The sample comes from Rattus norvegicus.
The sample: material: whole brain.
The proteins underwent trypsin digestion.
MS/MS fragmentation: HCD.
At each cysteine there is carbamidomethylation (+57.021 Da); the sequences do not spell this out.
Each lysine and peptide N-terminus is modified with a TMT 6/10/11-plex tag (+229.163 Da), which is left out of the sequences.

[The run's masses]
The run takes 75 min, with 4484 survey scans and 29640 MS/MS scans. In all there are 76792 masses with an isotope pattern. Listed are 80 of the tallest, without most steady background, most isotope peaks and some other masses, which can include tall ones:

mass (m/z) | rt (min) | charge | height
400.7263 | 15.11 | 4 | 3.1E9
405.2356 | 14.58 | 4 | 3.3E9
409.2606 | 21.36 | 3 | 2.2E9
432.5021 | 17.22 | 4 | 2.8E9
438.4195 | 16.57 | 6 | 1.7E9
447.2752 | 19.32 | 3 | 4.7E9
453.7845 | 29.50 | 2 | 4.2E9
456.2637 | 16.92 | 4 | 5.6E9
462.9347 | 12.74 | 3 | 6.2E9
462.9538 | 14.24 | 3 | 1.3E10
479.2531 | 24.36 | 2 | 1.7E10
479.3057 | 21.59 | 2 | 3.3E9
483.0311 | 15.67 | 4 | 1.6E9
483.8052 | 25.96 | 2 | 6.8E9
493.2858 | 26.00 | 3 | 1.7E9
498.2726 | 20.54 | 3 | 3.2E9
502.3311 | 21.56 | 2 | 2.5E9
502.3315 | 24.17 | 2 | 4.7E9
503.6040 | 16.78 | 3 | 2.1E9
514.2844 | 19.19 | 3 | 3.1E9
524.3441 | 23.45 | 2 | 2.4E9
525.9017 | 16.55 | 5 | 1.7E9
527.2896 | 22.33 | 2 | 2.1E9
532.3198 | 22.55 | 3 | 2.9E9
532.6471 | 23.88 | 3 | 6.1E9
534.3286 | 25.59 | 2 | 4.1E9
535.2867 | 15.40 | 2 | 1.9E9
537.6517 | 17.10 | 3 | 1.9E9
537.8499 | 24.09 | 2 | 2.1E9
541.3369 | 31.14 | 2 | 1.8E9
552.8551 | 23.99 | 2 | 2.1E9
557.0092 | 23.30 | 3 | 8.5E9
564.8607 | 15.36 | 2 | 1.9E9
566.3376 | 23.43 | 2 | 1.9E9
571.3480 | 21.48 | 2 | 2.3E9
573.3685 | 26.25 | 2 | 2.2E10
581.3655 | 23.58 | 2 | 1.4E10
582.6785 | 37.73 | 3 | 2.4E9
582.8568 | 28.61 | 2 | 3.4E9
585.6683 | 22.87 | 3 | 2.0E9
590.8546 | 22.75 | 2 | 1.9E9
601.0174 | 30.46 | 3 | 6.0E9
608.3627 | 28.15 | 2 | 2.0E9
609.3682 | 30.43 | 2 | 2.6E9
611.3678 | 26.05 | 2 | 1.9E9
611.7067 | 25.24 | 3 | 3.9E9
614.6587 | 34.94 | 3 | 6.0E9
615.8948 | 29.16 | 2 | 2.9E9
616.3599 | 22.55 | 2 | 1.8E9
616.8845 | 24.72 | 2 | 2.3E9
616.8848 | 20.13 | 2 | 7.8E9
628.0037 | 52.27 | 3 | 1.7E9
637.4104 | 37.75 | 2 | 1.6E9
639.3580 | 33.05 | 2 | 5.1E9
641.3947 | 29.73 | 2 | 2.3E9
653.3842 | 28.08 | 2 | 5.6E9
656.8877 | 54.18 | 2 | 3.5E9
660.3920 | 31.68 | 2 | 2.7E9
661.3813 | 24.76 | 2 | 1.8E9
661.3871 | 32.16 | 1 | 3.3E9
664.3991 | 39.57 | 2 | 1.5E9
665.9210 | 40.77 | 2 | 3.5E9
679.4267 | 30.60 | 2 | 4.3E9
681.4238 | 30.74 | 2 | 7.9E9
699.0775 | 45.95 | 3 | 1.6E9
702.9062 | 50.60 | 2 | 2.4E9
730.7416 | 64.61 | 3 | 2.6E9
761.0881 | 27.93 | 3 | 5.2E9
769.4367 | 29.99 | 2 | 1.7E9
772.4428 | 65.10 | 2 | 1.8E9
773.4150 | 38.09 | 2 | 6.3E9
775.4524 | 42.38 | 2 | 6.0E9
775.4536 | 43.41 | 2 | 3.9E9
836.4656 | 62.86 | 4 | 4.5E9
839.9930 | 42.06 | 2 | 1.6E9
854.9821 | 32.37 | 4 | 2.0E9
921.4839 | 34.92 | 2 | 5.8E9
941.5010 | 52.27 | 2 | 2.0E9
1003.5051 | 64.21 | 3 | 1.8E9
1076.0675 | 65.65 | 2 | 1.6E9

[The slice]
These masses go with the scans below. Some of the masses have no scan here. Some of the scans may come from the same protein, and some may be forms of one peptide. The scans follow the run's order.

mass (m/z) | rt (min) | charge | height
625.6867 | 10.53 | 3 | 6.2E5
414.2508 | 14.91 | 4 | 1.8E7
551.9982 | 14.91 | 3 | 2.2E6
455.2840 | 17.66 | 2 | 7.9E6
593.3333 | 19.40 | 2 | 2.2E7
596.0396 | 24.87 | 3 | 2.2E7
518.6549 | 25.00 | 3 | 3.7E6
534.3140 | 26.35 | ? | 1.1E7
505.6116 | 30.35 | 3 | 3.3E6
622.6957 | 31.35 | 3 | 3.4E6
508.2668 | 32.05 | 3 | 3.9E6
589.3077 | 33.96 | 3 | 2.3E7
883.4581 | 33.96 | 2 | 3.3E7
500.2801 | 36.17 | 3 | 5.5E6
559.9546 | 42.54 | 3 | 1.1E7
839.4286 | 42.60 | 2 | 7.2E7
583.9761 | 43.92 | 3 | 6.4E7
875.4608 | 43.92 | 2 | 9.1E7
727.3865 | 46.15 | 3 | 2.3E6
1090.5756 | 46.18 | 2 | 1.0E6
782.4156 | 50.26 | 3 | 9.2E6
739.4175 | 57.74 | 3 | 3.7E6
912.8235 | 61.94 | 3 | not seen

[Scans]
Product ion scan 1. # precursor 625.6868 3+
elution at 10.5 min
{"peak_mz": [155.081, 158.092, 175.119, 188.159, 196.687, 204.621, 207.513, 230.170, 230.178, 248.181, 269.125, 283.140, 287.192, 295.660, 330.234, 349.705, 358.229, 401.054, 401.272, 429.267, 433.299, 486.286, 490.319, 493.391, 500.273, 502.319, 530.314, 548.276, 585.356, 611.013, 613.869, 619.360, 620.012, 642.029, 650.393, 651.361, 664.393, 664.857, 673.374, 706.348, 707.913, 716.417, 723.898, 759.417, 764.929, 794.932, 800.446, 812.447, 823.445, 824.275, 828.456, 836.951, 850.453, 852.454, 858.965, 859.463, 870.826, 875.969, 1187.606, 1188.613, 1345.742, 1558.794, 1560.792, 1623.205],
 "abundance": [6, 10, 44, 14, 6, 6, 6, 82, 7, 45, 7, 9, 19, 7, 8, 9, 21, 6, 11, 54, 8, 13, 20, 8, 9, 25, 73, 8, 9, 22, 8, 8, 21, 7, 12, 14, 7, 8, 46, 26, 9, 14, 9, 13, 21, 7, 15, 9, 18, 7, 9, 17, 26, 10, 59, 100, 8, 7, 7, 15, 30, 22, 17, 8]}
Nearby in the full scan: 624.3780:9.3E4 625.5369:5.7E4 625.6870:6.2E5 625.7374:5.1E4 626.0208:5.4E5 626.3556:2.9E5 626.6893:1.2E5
Labelled peaks:
ion	m/z
y1 +R	175.12
y5	548.28
y7 +GT	706.35
y11	1345.74
y11^2	673.37
y12^2 +T	723.90
y13^2 +A	759.42
y14^2 +A	794.93
b1 +G	287.19
b2 +A	358.23
b3 +A	429.27
b4 +T	530.31
b7 +PGQ	812.45
b8^2 +K	585.36
b9^2 +G	613.87
b10^2 +T	664.39
b11^2 +S	707.91
b12^2 +N	764.93
b13^2 +A	800.45
y1-17	158.09
y11-17^2	664.86
a2	330.23
a3	401.27
a4	502.32
precursor-17^3	620.01
PG internal	155.08
PGQ internal	283.14
cleaved tag	230.17
Best match: GAATPGQKGTSNATR
Conf.: 99%
From: Microtubule-associated protein tau (Mapt, P19332)

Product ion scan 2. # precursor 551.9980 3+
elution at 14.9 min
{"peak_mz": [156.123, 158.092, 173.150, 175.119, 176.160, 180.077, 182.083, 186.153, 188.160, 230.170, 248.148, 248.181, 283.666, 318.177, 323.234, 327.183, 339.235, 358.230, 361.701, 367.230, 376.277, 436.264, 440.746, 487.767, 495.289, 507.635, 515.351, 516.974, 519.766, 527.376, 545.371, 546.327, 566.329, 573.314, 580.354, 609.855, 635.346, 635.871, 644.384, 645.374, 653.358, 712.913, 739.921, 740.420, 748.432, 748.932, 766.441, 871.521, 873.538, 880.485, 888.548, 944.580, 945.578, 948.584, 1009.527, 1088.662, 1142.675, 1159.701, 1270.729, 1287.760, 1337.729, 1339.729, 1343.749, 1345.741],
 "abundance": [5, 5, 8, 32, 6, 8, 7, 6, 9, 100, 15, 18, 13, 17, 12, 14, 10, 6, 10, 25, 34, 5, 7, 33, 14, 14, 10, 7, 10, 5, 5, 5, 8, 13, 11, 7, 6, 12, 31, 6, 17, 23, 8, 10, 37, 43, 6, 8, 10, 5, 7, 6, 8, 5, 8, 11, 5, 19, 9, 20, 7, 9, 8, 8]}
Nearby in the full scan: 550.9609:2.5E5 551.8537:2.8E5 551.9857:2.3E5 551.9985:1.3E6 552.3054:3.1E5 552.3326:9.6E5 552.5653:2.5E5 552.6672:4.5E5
Labelled peaks:
ion	m/z
y1 +R	175.12
y3^2 +LK	323.23
y5 +NE	888.55
y7 +SI	1088.66
y8 +A	1159.70
y8^2	580.35
y9 +Q	1287.76
y9^2	644.38
b1 +H	367.23
b2 +Q	495.29
b2^2	248.15
b3 +A	566.33
b3^2	283.67
b4 +S	653.36
b4^2	327.18
b5 +I	766.44
b6 +N	880.49
b6^2	440.75
b7 +E	1009.53
y1-17	158.09
y2-17	515.35
y5-17	871.52
y5-17^2	436.26
y8-17	1142.68
y9-17	1270.73
y9-17^2	635.87
b4-18	635.35
b4-18^2	318.18
b5-18	748.43
a1	339.24
precursor-17^3	546.33
cleaved tag	230.17
Best match: HQASINELKR
Conf.: 99%
From: Isoform L of Band 4.1-like protein 1 (Epb41l1, Q9WTP0-2) (or a close relative)

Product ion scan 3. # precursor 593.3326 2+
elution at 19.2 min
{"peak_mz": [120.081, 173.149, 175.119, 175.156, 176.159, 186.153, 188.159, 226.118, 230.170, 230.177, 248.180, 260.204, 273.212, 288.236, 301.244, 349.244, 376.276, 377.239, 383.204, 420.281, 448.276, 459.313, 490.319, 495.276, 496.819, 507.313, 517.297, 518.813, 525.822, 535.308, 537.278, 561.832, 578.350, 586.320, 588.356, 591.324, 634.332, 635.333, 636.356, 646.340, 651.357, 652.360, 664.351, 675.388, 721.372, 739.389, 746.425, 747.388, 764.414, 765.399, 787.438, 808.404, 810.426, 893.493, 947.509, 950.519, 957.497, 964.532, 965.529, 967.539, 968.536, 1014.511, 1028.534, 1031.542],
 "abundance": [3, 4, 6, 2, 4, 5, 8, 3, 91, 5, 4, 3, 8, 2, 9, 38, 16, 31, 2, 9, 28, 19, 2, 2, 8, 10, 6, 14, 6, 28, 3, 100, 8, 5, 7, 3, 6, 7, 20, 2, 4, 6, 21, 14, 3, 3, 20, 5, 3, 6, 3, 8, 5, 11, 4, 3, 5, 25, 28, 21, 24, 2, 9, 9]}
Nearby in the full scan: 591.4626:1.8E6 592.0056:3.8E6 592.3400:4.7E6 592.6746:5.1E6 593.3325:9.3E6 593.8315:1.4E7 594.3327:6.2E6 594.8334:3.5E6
Labelled peaks:
ion	m/z
y1 +R	175.12
y6	651.36
b1 +F	377.24
b2 +A	448.28
b3 +S	535.31
y3-17	383.20
y5-17	537.28
y6-17	634.33
b3-18	517.30
a1	349.24
a2	420.28
a3	507.31
Imm-F	120.08
cleaved tag	230.17
Best match: FASPPGPQR
Conf.: 99%
From: Isoform L of Band 4.1-like protein 1 (Epb41l1, Q9WTP0-2) (or a close relative)

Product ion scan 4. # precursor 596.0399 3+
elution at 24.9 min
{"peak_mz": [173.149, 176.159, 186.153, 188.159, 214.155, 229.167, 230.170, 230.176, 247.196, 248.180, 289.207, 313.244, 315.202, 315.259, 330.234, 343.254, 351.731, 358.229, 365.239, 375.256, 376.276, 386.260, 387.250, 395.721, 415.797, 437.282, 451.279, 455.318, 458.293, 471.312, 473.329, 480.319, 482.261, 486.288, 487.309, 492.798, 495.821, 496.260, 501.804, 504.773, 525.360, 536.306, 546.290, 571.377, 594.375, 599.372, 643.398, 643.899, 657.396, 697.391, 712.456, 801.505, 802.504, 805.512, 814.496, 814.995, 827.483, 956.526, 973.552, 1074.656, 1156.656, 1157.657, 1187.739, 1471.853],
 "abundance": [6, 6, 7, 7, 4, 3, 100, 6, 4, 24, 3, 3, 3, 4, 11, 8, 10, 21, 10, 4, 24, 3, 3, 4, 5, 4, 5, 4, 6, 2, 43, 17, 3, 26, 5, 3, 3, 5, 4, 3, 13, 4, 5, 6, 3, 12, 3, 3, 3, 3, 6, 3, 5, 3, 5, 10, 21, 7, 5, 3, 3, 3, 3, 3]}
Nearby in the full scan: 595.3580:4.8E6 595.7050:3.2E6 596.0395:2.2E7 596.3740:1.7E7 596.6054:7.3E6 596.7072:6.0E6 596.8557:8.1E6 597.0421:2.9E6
Labelled peaks:
ion	m/z
y1 +K	376.28
y2 +P	473.33
y3^2 +K	415.80
y4^2 +E	480.32
y5 +D	1074.66
y6 +L	1187.74
y6^2	594.38
b1 +Q	358.23
b2 +Q	486.29
b3 +I	599.37
b4 +L	712.46
b5 +D	827.48
b6 +E	956.53
b7^2 +K	657.40
y2-18	455.32
y4-18^2	471.31
a1	330.23
a2	458.29
a3	571.38
cleaved tag	230.17
Best match: QQILDEKPK
Conf.: 99%
From: 1-phosphatidylinositol 4,5-bisphosphate phosphodiesterase beta-1 (Plcb1, P10687)

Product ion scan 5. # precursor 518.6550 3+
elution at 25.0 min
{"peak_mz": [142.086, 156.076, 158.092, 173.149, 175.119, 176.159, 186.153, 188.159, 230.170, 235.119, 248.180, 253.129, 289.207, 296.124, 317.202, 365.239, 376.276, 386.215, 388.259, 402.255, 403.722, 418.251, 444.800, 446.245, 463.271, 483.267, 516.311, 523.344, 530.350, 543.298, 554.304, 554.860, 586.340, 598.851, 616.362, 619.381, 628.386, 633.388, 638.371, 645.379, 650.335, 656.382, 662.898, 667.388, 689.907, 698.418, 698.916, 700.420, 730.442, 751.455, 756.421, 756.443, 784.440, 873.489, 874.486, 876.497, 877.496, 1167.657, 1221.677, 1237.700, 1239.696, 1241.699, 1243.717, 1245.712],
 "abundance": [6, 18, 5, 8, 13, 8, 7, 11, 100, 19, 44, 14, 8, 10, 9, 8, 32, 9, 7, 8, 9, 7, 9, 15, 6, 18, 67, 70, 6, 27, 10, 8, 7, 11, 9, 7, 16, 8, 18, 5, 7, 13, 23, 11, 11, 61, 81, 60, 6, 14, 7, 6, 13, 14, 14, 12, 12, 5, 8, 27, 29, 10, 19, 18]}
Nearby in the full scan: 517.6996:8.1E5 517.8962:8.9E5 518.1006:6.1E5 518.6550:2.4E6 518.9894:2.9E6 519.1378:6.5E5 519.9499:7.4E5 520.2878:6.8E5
Labelled peaks:
ion	m/z
y1 +K	376.28
y2 +F	523.34
y3 +D	638.37
y4 +L	751.46
y5^2 +K	554.86
y6^2 +E	619.38
b1 +S	317.20
b2 +E	446.25
b3^2 +K	402.26
b5^2 +LD	516.31
a1	289.21
a2	418.25
cleaved tag	230.17
Best match: SEKLDFK
Conf.: 99%
From: Microtubule-associated protein tau (Mapt, P19332)

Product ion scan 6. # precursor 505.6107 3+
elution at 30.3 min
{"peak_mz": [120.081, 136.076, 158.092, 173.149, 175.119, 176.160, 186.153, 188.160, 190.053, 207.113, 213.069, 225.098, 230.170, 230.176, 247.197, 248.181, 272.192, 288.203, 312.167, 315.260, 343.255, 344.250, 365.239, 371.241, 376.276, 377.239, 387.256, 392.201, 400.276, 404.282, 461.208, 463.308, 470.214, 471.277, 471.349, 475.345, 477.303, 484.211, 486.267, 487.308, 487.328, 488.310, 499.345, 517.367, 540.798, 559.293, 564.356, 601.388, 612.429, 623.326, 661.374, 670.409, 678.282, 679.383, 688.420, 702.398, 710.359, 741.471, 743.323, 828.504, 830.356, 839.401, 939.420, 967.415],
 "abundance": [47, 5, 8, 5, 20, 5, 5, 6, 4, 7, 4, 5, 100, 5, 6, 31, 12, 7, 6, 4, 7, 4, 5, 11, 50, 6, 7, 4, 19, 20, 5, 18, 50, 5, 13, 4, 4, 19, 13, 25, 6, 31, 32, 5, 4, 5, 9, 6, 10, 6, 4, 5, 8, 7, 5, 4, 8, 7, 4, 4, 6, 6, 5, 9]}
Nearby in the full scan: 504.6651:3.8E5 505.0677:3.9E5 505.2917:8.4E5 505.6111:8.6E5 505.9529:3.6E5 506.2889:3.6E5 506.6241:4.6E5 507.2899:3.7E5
Labelled peaks:
ion	m/z
y1 +R	175.12
y2 +L	288.20
b1 +L	343.26
b2 +G	400.28
b3 +V	499.35
b4 +L	612.43
b5 +E	741.47
b6 +S	828.50
b8^2 +HD	540.80
y1-17	158.09
y3-64	371.24
y4-64	486.27
y5-64	623.33
y6-64	710.36
y7-64	839.40
a1	315.26
a3	471.35
cleaved tag	230.17
Best match: LGVLESHDM[Oxidation]LR
Conf.: 99%
From: Ubiquitin-protein ligase E3B (Ube3b, A6J202)

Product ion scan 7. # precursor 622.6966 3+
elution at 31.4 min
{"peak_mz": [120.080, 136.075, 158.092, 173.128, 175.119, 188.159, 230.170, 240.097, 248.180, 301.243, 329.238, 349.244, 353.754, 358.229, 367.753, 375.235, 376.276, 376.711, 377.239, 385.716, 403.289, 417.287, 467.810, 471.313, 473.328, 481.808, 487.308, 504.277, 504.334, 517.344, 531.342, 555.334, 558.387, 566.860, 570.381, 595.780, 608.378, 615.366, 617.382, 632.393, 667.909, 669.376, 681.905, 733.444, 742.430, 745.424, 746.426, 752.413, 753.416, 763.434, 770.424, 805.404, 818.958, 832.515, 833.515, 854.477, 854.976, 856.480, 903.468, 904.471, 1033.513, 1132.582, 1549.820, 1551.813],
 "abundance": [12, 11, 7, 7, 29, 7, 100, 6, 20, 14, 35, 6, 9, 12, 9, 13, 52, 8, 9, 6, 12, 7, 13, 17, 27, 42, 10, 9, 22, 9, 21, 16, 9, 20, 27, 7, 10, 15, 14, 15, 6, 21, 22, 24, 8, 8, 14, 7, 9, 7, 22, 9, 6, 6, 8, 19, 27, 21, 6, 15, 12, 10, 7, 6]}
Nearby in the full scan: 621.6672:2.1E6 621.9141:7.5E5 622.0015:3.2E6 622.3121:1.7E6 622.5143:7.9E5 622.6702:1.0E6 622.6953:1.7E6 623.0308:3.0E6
Labelled peaks:
ion	m/z
y1 +R	175.12
y3 +TV	375.24
y4 +E	504.28
y7 +ATE	805.40
y8 +V	904.47
y9 +E	1033.51
y10 +V	1132.58
y11^2 +K	745.42
b1 +F	377.24
b2^2 +K	367.75
b3^2 +V	417.29
b4^2 +E	481.81
b5^2 +V	531.34
b6^2 +A	566.86
b7^2 +T	617.38
b8^2 +E	681.91
b9^2 +E	746.43
y1-17	158.09
b7-18^2	608.38
a1	349.24
Imm-F	120.08
cleaved tag	230.17
Best match: FKVEVATEETVR
Conf.: 99%
From: Isoform L of Band 4.1-like protein 1 (Epb41l1, Q9WTP0-2) (or a close relative)

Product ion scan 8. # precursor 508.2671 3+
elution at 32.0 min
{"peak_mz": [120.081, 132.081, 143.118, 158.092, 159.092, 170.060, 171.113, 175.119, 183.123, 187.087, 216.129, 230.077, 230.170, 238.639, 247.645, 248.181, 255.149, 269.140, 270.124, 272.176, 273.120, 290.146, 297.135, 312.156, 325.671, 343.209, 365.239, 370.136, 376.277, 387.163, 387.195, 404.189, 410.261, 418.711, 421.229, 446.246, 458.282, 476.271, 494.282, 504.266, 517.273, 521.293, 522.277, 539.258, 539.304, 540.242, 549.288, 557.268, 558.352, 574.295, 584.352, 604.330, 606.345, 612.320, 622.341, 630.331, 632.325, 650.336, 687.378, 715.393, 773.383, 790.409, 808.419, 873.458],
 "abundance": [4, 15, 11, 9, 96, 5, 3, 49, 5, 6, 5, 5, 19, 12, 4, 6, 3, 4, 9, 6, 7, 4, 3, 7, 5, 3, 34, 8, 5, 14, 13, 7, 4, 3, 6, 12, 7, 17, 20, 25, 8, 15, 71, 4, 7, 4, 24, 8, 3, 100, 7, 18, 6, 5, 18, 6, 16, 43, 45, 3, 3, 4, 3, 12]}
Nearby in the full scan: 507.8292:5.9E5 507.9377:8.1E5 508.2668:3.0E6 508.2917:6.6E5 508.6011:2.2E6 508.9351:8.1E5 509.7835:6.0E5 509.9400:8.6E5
Labelled peaks:
ion	m/z
y1 +R	175.12
y2 +D	290.15
y3 +N	404.19
y4 +L	517.27
y5 +G	574.30
y6 +I	687.38
y7 +W	873.46
b2 +EY	522.28
b3 +Q	650.34
y1-17	158.09
y2-17	273.12
y3-17	387.16
y5-17	557.27
b2-18	504.27
b3-18	632.33
a2	494.28
a3	622.34
IG-28 internal	143.12
IG internal	171.11
ND internal	230.08
Imm-W	159.09
cleaved tag	230.17
Best match: EYQWIGLNDR
Conf.: 99%
From: Brevican core protein (Bcan, P55068)

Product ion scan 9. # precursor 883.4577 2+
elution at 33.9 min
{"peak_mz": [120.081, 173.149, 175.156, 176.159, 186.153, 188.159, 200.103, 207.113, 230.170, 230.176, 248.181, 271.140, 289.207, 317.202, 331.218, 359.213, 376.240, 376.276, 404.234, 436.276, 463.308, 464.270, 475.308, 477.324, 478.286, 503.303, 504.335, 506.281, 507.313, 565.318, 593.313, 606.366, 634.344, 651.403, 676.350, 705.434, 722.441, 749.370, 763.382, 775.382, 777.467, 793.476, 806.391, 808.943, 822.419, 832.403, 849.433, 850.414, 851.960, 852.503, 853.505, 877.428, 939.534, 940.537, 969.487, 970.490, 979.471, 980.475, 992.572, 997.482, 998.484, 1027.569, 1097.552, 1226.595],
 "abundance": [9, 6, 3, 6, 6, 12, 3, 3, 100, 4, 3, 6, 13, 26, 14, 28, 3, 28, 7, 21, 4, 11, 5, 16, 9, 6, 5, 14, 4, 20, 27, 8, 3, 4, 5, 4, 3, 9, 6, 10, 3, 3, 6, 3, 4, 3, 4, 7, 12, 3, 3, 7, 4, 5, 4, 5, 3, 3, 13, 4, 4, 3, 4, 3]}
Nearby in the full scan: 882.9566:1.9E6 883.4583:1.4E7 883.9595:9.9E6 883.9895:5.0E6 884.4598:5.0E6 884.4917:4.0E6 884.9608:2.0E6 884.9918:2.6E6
Labelled peaks:
ion	m/z
y1 +K	376.28
y2 +T	477.32
y3 +E	606.37
y4 +V	705.43
y5 +F	852.50
y6 +S	939.53
b1 +S	317.20
b2 +F	464.27
b3 +E	593.31
b4-64	676.35
b5-64	763.38
b6-64	850.41
b7-64	997.48
a1	289.21
a2	436.28
a3	565.32
Imm-F	120.08
cleaved tag	230.17
b7-64+i	998.48
Best match: SFEM[Oxidation]SSFVETK
Conf.: 99%
From: 1-phosphatidylinositol 4,5-bisphosphate phosphodiesterase beta-1 (Plcb1, P10687)

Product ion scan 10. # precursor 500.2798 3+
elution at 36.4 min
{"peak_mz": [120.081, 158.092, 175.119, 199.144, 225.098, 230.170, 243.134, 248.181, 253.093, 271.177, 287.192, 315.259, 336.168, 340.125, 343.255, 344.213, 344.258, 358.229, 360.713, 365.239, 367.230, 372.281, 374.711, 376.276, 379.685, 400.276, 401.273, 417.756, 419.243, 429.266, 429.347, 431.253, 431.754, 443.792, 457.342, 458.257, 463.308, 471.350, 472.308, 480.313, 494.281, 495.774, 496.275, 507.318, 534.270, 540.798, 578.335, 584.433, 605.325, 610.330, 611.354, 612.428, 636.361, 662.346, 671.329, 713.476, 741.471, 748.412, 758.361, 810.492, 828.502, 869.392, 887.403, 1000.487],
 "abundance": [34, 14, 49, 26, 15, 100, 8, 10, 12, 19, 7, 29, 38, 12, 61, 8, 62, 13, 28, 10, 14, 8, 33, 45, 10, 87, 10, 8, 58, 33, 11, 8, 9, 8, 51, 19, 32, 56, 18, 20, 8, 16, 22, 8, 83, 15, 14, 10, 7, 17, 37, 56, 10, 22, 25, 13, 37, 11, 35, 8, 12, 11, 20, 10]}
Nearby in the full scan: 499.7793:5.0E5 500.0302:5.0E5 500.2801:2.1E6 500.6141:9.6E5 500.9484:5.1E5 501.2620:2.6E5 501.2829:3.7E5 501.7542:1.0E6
Against scan 6, the neutral mass is about 15.99 Da lighter. Shared peaks include scan 6's b1, b2, b4, b5, b6, b8^2 and y1.
Labelled peaks:
ion	m/z
y1 +R	175.12
y3 +ML	419.24
y4 +D	534.27
y5 +H	671.33
y5^2	336.17
y6 +S	758.36
y6^2	379.69
y7 +E	887.40
y8 +L	1000.49
b1 +L	343.26
b2 +G	400.28
b4 +VL	612.43
b5 +E	741.47
b6 +S	828.50
b8^2 +HD	540.80
y1-17	158.09
y2-17	271.18
y7-18	869.39
b6-18	810.49
a1	315.26
a2	372.28
a3	471.35
a4	584.43
a5	713.48
precursor-18^3	494.28
SH internal	225.10
LE internal	243.13
HD internal	253.09
SHD internal	340.13
cleaved tag	230.17
Best match: LGVLESHDMLR
Conf.: 99%
From: Ubiquitin-protein ligase E3B (Ube3b, A6J202)

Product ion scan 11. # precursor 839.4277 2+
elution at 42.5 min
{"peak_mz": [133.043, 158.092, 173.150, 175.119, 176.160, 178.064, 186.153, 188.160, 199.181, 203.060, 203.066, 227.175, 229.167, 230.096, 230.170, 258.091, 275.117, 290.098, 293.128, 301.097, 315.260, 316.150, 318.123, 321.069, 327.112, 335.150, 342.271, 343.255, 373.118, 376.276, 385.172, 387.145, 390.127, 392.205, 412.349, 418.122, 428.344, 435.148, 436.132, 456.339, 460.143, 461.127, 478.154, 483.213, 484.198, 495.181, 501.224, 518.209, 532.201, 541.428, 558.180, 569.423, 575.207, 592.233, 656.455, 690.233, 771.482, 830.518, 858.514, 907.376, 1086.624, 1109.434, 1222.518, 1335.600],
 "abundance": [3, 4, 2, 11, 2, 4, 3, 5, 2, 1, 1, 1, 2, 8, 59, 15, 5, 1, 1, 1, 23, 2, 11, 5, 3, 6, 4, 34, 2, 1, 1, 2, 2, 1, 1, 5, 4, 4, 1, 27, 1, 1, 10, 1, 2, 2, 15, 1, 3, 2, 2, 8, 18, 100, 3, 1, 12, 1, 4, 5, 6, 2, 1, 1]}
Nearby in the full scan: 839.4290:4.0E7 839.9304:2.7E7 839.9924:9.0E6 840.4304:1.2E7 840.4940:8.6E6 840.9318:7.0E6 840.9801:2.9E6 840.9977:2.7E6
Labelled peaks:
ion	m/z
y1 +R	175.12
y2 +C	335.15
y3 +C	495.18
y4 +P	592.23
y7 +SLD	907.38
y9 +SD	1109.43
y10 +I	1222.52
y11 +L	1335.60
b1 +I	343.26
b2 +L	456.34
b3 +I	569.42
b4 +S	656.46
b5 +D	771.48
b6 +S	858.51
b8 +LD	1086.62
y1-17	158.09
y2-17	318.12
y3-17	478.15
y4-17	575.21
y5-17	690.23
a1	315.26
a2	428.34
a3	541.43
a6	830.52
LI-28 internal	199.18
SD internal	203.07
LI internal	227.18
PC-28 internal	230.10
PC internal	258.09
SDS internal	290.10
ISD internal	316.15
CC internal	321.07
DPC internal	373.12
PCC internal	418.12
Imm-C(cam)	133.04
cleaved tag	230.17
Best match: ILISDSLDPCCR
Conf.: 99%
From: D-3-phosphoglycerate dehydrogenase (Phgdh, O08651)

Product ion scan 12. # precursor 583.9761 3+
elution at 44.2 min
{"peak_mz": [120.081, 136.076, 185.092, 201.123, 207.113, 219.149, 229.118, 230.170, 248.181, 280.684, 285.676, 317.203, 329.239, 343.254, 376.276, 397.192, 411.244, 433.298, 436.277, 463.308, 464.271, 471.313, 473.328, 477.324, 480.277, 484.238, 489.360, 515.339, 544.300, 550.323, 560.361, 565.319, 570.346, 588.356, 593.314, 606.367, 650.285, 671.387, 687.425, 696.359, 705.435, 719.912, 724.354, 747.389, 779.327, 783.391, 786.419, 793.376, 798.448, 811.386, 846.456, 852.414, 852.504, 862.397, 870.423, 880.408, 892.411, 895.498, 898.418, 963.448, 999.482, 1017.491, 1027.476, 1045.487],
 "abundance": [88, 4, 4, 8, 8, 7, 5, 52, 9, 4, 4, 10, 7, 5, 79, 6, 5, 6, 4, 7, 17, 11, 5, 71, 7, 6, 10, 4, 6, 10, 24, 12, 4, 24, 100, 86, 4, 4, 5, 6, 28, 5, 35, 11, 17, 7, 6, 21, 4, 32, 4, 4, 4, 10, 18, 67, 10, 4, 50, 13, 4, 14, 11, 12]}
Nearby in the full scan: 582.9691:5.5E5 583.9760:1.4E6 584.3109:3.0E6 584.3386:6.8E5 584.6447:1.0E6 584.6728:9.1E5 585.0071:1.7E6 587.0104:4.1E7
Against scan 9, the neutral mass is about 15.99 Da lighter. Recurring here: that scan's b1, b2, b3, y1, y2, y3, y4 and y5.
Labelled peaks:
ion	m/z
y1 +K	376.28
y2 +T	477.32
y3 +E	606.37
y4 +V	705.44
y5 +F	852.50
b1 +S	317.20
b2 +F	464.27
b3 +E	593.31
b4 +M	724.35
b5 +S	811.39
b6 +S	898.42
b7 +F	1045.49
y3-18	588.36
y4-18	687.43
b5-18	793.38
b6-18	880.41
b7-18	1027.48
a2	436.28
a3	565.32
a4	696.36
a5	783.39
a6	870.42
a7	1017.49
VE-28 internal	201.12
VE internal	229.12
Imm-F	120.08
cleaved tag	230.17
Best match: SFEMSSFVETK
Conf.: 99%
From: 1-phosphatidylinositol 4,5-bisphosphate phosphodiesterase beta-1 (Plcb1, P10687)

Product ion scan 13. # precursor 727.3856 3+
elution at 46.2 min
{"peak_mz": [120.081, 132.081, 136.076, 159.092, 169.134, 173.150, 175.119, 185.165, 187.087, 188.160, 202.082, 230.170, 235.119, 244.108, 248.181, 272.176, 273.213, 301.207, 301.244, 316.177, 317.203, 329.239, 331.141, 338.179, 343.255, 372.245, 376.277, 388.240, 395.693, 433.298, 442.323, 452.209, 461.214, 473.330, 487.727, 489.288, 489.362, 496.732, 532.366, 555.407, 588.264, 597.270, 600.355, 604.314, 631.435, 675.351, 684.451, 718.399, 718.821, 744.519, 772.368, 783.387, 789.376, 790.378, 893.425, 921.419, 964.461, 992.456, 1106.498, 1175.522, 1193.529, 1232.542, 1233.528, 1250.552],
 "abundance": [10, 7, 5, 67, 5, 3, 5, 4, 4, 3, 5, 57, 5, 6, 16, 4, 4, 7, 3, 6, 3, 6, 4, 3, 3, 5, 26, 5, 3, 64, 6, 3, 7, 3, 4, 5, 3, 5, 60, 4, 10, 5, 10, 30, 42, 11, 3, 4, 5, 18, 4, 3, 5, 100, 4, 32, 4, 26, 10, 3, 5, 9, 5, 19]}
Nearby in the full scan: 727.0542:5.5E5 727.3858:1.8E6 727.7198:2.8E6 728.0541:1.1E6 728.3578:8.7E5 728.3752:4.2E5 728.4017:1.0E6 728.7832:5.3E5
Labelled peaks:
ion	m/z
y1 +K	376.28
y2 +G	433.30
y3 +V	532.37
y4 +V	631.44
y5 +L	744.52
b1 +S	317.20
b2 +A	388.24
b3 +T	489.29
b4 +D	604.31
b5 +A	675.35
b6 +D	790.38
b7 +M	921.42
b8 +A	992.46
b9 +N	1106.50
b10 +S	1193.53
b11 +G	1250.55
b6-18	772.37
b10-18	1175.52
b11-18	1232.54
b11-17	1233.53
a7	893.43
a8	964.46
NS internal	202.08
GW internal	244.11
SGW internal	331.14
Imm-W	159.09
cleaved tag	230.17
Best match: SATDADMANSGWLVVGK
Conf.: 99%
From: Golgi brefeldin A resistant guanine nucleotide exchange factor 1 (Gbf1, F1M8X9)

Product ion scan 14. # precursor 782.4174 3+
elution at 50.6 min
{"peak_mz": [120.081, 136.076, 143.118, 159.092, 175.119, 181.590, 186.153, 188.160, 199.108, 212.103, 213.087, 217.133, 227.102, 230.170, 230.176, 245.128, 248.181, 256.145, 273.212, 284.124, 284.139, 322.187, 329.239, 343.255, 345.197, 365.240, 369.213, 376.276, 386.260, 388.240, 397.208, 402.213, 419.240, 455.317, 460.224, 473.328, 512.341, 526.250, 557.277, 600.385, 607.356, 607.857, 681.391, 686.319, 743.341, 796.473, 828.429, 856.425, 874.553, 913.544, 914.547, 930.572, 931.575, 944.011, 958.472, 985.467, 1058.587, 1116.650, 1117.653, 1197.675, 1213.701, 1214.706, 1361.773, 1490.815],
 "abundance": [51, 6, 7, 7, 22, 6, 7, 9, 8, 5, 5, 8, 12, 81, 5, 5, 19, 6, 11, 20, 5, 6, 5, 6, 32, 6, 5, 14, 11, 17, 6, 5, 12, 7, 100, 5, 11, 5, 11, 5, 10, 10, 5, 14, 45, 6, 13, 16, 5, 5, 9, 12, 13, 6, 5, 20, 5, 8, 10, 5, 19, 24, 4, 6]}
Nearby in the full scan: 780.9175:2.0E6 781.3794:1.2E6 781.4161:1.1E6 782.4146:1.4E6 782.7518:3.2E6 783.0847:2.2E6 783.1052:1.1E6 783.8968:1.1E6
Labelled peaks:
ion	m/z
y1 +R	175.12
y2 +F	322.19
y3 +P	419.24
y6 +GPK	930.57
y7 +W	1116.65
y8 +P	1213.70
y8^2	607.36
b1 +D	345.20
b2 +D	460.22
b3 +P	557.28
b4 +E	686.32
b5 +G	743.34
b6 +L	856.43
b7 +E	985.47
y3-17	402.21
y6-17	913.54
a6	828.43
PE-28 internal	199.11
DP internal	213.09
FP-28 internal	217.13
PE internal	227.10
FP internal	245.13
PW-28 internal	256.15
PEG internal	284.12
PW internal	284.14
PEGL internal	397.21
PK internal	455.32
GPK internal	512.34
PEGLE internal	526.25
Imm-F	120.08
Imm-W	159.09
cleaved tag	230.17
y8^2+i	607.86
y6+i	931.58
y7+i	1117.65
y8+i	1214.71
Best match: DDPEGLEFPWGPKPFR
Conf.: 99%
From: Nucleoredoxin (Nxn, A0A8I6A4C2)

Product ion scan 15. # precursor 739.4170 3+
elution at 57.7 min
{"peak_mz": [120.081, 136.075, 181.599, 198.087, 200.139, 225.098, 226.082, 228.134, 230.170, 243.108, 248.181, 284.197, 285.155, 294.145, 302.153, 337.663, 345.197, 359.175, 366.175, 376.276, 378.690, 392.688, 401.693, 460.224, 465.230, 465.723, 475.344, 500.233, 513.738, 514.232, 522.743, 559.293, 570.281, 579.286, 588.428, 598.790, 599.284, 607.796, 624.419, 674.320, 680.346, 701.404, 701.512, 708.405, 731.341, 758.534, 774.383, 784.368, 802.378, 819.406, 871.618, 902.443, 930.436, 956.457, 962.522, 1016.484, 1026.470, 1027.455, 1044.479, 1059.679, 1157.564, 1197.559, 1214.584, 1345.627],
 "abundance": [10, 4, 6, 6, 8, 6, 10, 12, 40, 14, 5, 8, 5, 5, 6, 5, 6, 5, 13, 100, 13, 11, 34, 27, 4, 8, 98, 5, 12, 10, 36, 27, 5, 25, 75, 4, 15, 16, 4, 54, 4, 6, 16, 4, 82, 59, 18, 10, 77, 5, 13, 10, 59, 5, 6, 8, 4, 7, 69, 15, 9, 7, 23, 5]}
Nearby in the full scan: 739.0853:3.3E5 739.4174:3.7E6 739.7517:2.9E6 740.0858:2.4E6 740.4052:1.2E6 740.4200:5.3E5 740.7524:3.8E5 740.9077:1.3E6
Labelled peaks:
ion	m/z
y1 +K	376.28
y2 +V	475.34
y3 +L	588.43
y4 +I	701.51
y5 +G	758.53
y6 +L	871.62
y8 +GM	1059.68
b1 +D	345.20
b2 +D	460.22
b3 +V	559.29
b4 +D	674.32
b5 +G	731.34
b6 +A	802.38
b7 +Q	930.44
b8 +N	1044.48
b9 +I	1157.56
b10 +G	1214.58
b11 +M	1345.63
b6-18	784.37
b8-18	1026.47
b8-17	1027.46
b10-17	1197.56
a6	774.38
a7	902.44
a8	1016.48
NI-28 internal	200.14
NI internal	228.13
QN internal	243.11
LGI internal	284.20
NIG internal	285.16
IGM internal	302.15
GMLG internal	359.18
cleaved tag	230.17
Best match: DDVDGAQNIGMLGILVK
Conf.: 99%
From: Haloacid dehalogenase-like hydrolase domain-containing protein 2 (Hdhd2, Q6AYR6)

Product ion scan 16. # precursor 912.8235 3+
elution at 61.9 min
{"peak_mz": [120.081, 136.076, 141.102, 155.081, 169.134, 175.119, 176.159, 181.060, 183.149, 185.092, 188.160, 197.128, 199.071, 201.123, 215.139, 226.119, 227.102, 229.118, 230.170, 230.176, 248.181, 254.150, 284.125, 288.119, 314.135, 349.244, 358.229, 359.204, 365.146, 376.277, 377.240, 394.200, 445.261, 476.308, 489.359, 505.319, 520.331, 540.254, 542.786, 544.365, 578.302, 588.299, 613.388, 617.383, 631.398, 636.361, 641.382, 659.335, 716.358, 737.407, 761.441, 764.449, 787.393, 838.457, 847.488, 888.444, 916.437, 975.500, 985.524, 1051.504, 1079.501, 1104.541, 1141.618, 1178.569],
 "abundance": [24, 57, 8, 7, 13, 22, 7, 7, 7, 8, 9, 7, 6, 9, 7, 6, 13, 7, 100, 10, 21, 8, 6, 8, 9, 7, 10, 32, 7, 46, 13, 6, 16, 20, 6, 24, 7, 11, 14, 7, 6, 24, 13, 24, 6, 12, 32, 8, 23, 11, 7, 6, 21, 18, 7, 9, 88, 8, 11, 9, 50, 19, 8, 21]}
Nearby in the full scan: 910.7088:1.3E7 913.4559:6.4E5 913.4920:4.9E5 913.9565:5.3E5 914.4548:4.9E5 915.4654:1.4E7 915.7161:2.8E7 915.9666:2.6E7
Labelled peaks:
ion	m/z
y1 +K	376.28
y3 +SG	520.33
y4 +P	617.38
y5 +F	764.45
b1 +F	377.24
b2 +V	476.31
b7	975.50
b8 +E	1104.54
y6-64	847.49
a1	349.24
Imm-F	120.08
cleaved tag	230.17
Best match: FVPEGSEEPVLLGELM[Oxidation]FPSGK
Conf.: 90%
From: Isoform L of Band 4.1-like protein 1 (Epb41l1, Q9WTP0-2) (or a close relative)

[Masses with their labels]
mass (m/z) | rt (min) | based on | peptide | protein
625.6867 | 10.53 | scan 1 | GAATPGQKGTSNATR | Mapt
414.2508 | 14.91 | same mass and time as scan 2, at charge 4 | HQASINELKR | Epb41l1 (or a close relative)
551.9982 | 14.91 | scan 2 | HQASINELKR | Epb41l1 (or a close relative)
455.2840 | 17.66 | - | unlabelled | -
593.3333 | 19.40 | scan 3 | FASPPGPQR | Epb41l1 (or a close relative)
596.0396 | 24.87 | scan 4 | QQILDEKPK | Plcb1
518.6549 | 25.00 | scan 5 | SEKLDFK | Mapt
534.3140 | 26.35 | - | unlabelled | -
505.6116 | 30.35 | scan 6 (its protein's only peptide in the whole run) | LGVLESHDM[Oxidation]LR | Ube3b (rests on one peptide)
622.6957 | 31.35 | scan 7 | FKVEVATEETVR | Epb41l1 (or a close relative)
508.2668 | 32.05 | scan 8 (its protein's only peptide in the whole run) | EYQWIGLNDR | Bcan (rests on one peptide)
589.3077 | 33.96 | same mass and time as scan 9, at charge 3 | SFEM[Oxidation]SSFVETK | Plcb1
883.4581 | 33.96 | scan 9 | SFEM[Oxidation]SSFVETK | Plcb1
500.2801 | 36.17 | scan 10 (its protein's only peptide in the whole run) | LGVLESHDMLR | Ube3b (rests on one peptide)
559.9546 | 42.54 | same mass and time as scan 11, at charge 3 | ILISDSLDPCCR | Phgdh
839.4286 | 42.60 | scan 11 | ILISDSLDPCCR | Phgdh
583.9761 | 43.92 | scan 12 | SFEMSSFVETK | Plcb1
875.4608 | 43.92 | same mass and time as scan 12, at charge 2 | SFEMSSFVETK | Plcb1
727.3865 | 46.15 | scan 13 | SATDADMANSGWLVVGK | Gbf1
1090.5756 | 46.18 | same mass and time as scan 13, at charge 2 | SATDADMANSGWLVVGK | Gbf1
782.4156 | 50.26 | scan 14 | DDPEGLEFPWGPKPFR | Nxn
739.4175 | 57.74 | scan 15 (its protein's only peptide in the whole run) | DDVDGAQNIGMLGILVK | Hdhd2 (rests on one peptide)
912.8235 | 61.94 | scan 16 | FVPEGSEEPVLLGELM[Oxidation]FPSGK | Epb41l1 (or a close relative)

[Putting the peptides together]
- Scans 1 and 5: 2 peptides of Microtubule-associated protein tau (Mapt, P19332). These scans cover residues 467-481 and 652-658 of its 752 residues.
- Scans 2, 3, 7 and 16: 4 peptides of Isoform L of Band 4.1-like protein 1 (Epb41l1, Q9WTP0-2). These scans cover residues 507-516, 643-654, 1059-1079 and 1221-1229 of its 1551 residues. Each could also come from a close relative.
- Scans 4, 9 and 12: 2 peptides of 1-phosphatidylinositol 4,5-bisphosphate phosphodiesterase beta-1 (Plcb1, P10687). These scans cover residues 564-574 and 1133-1141 of its 1216 residues.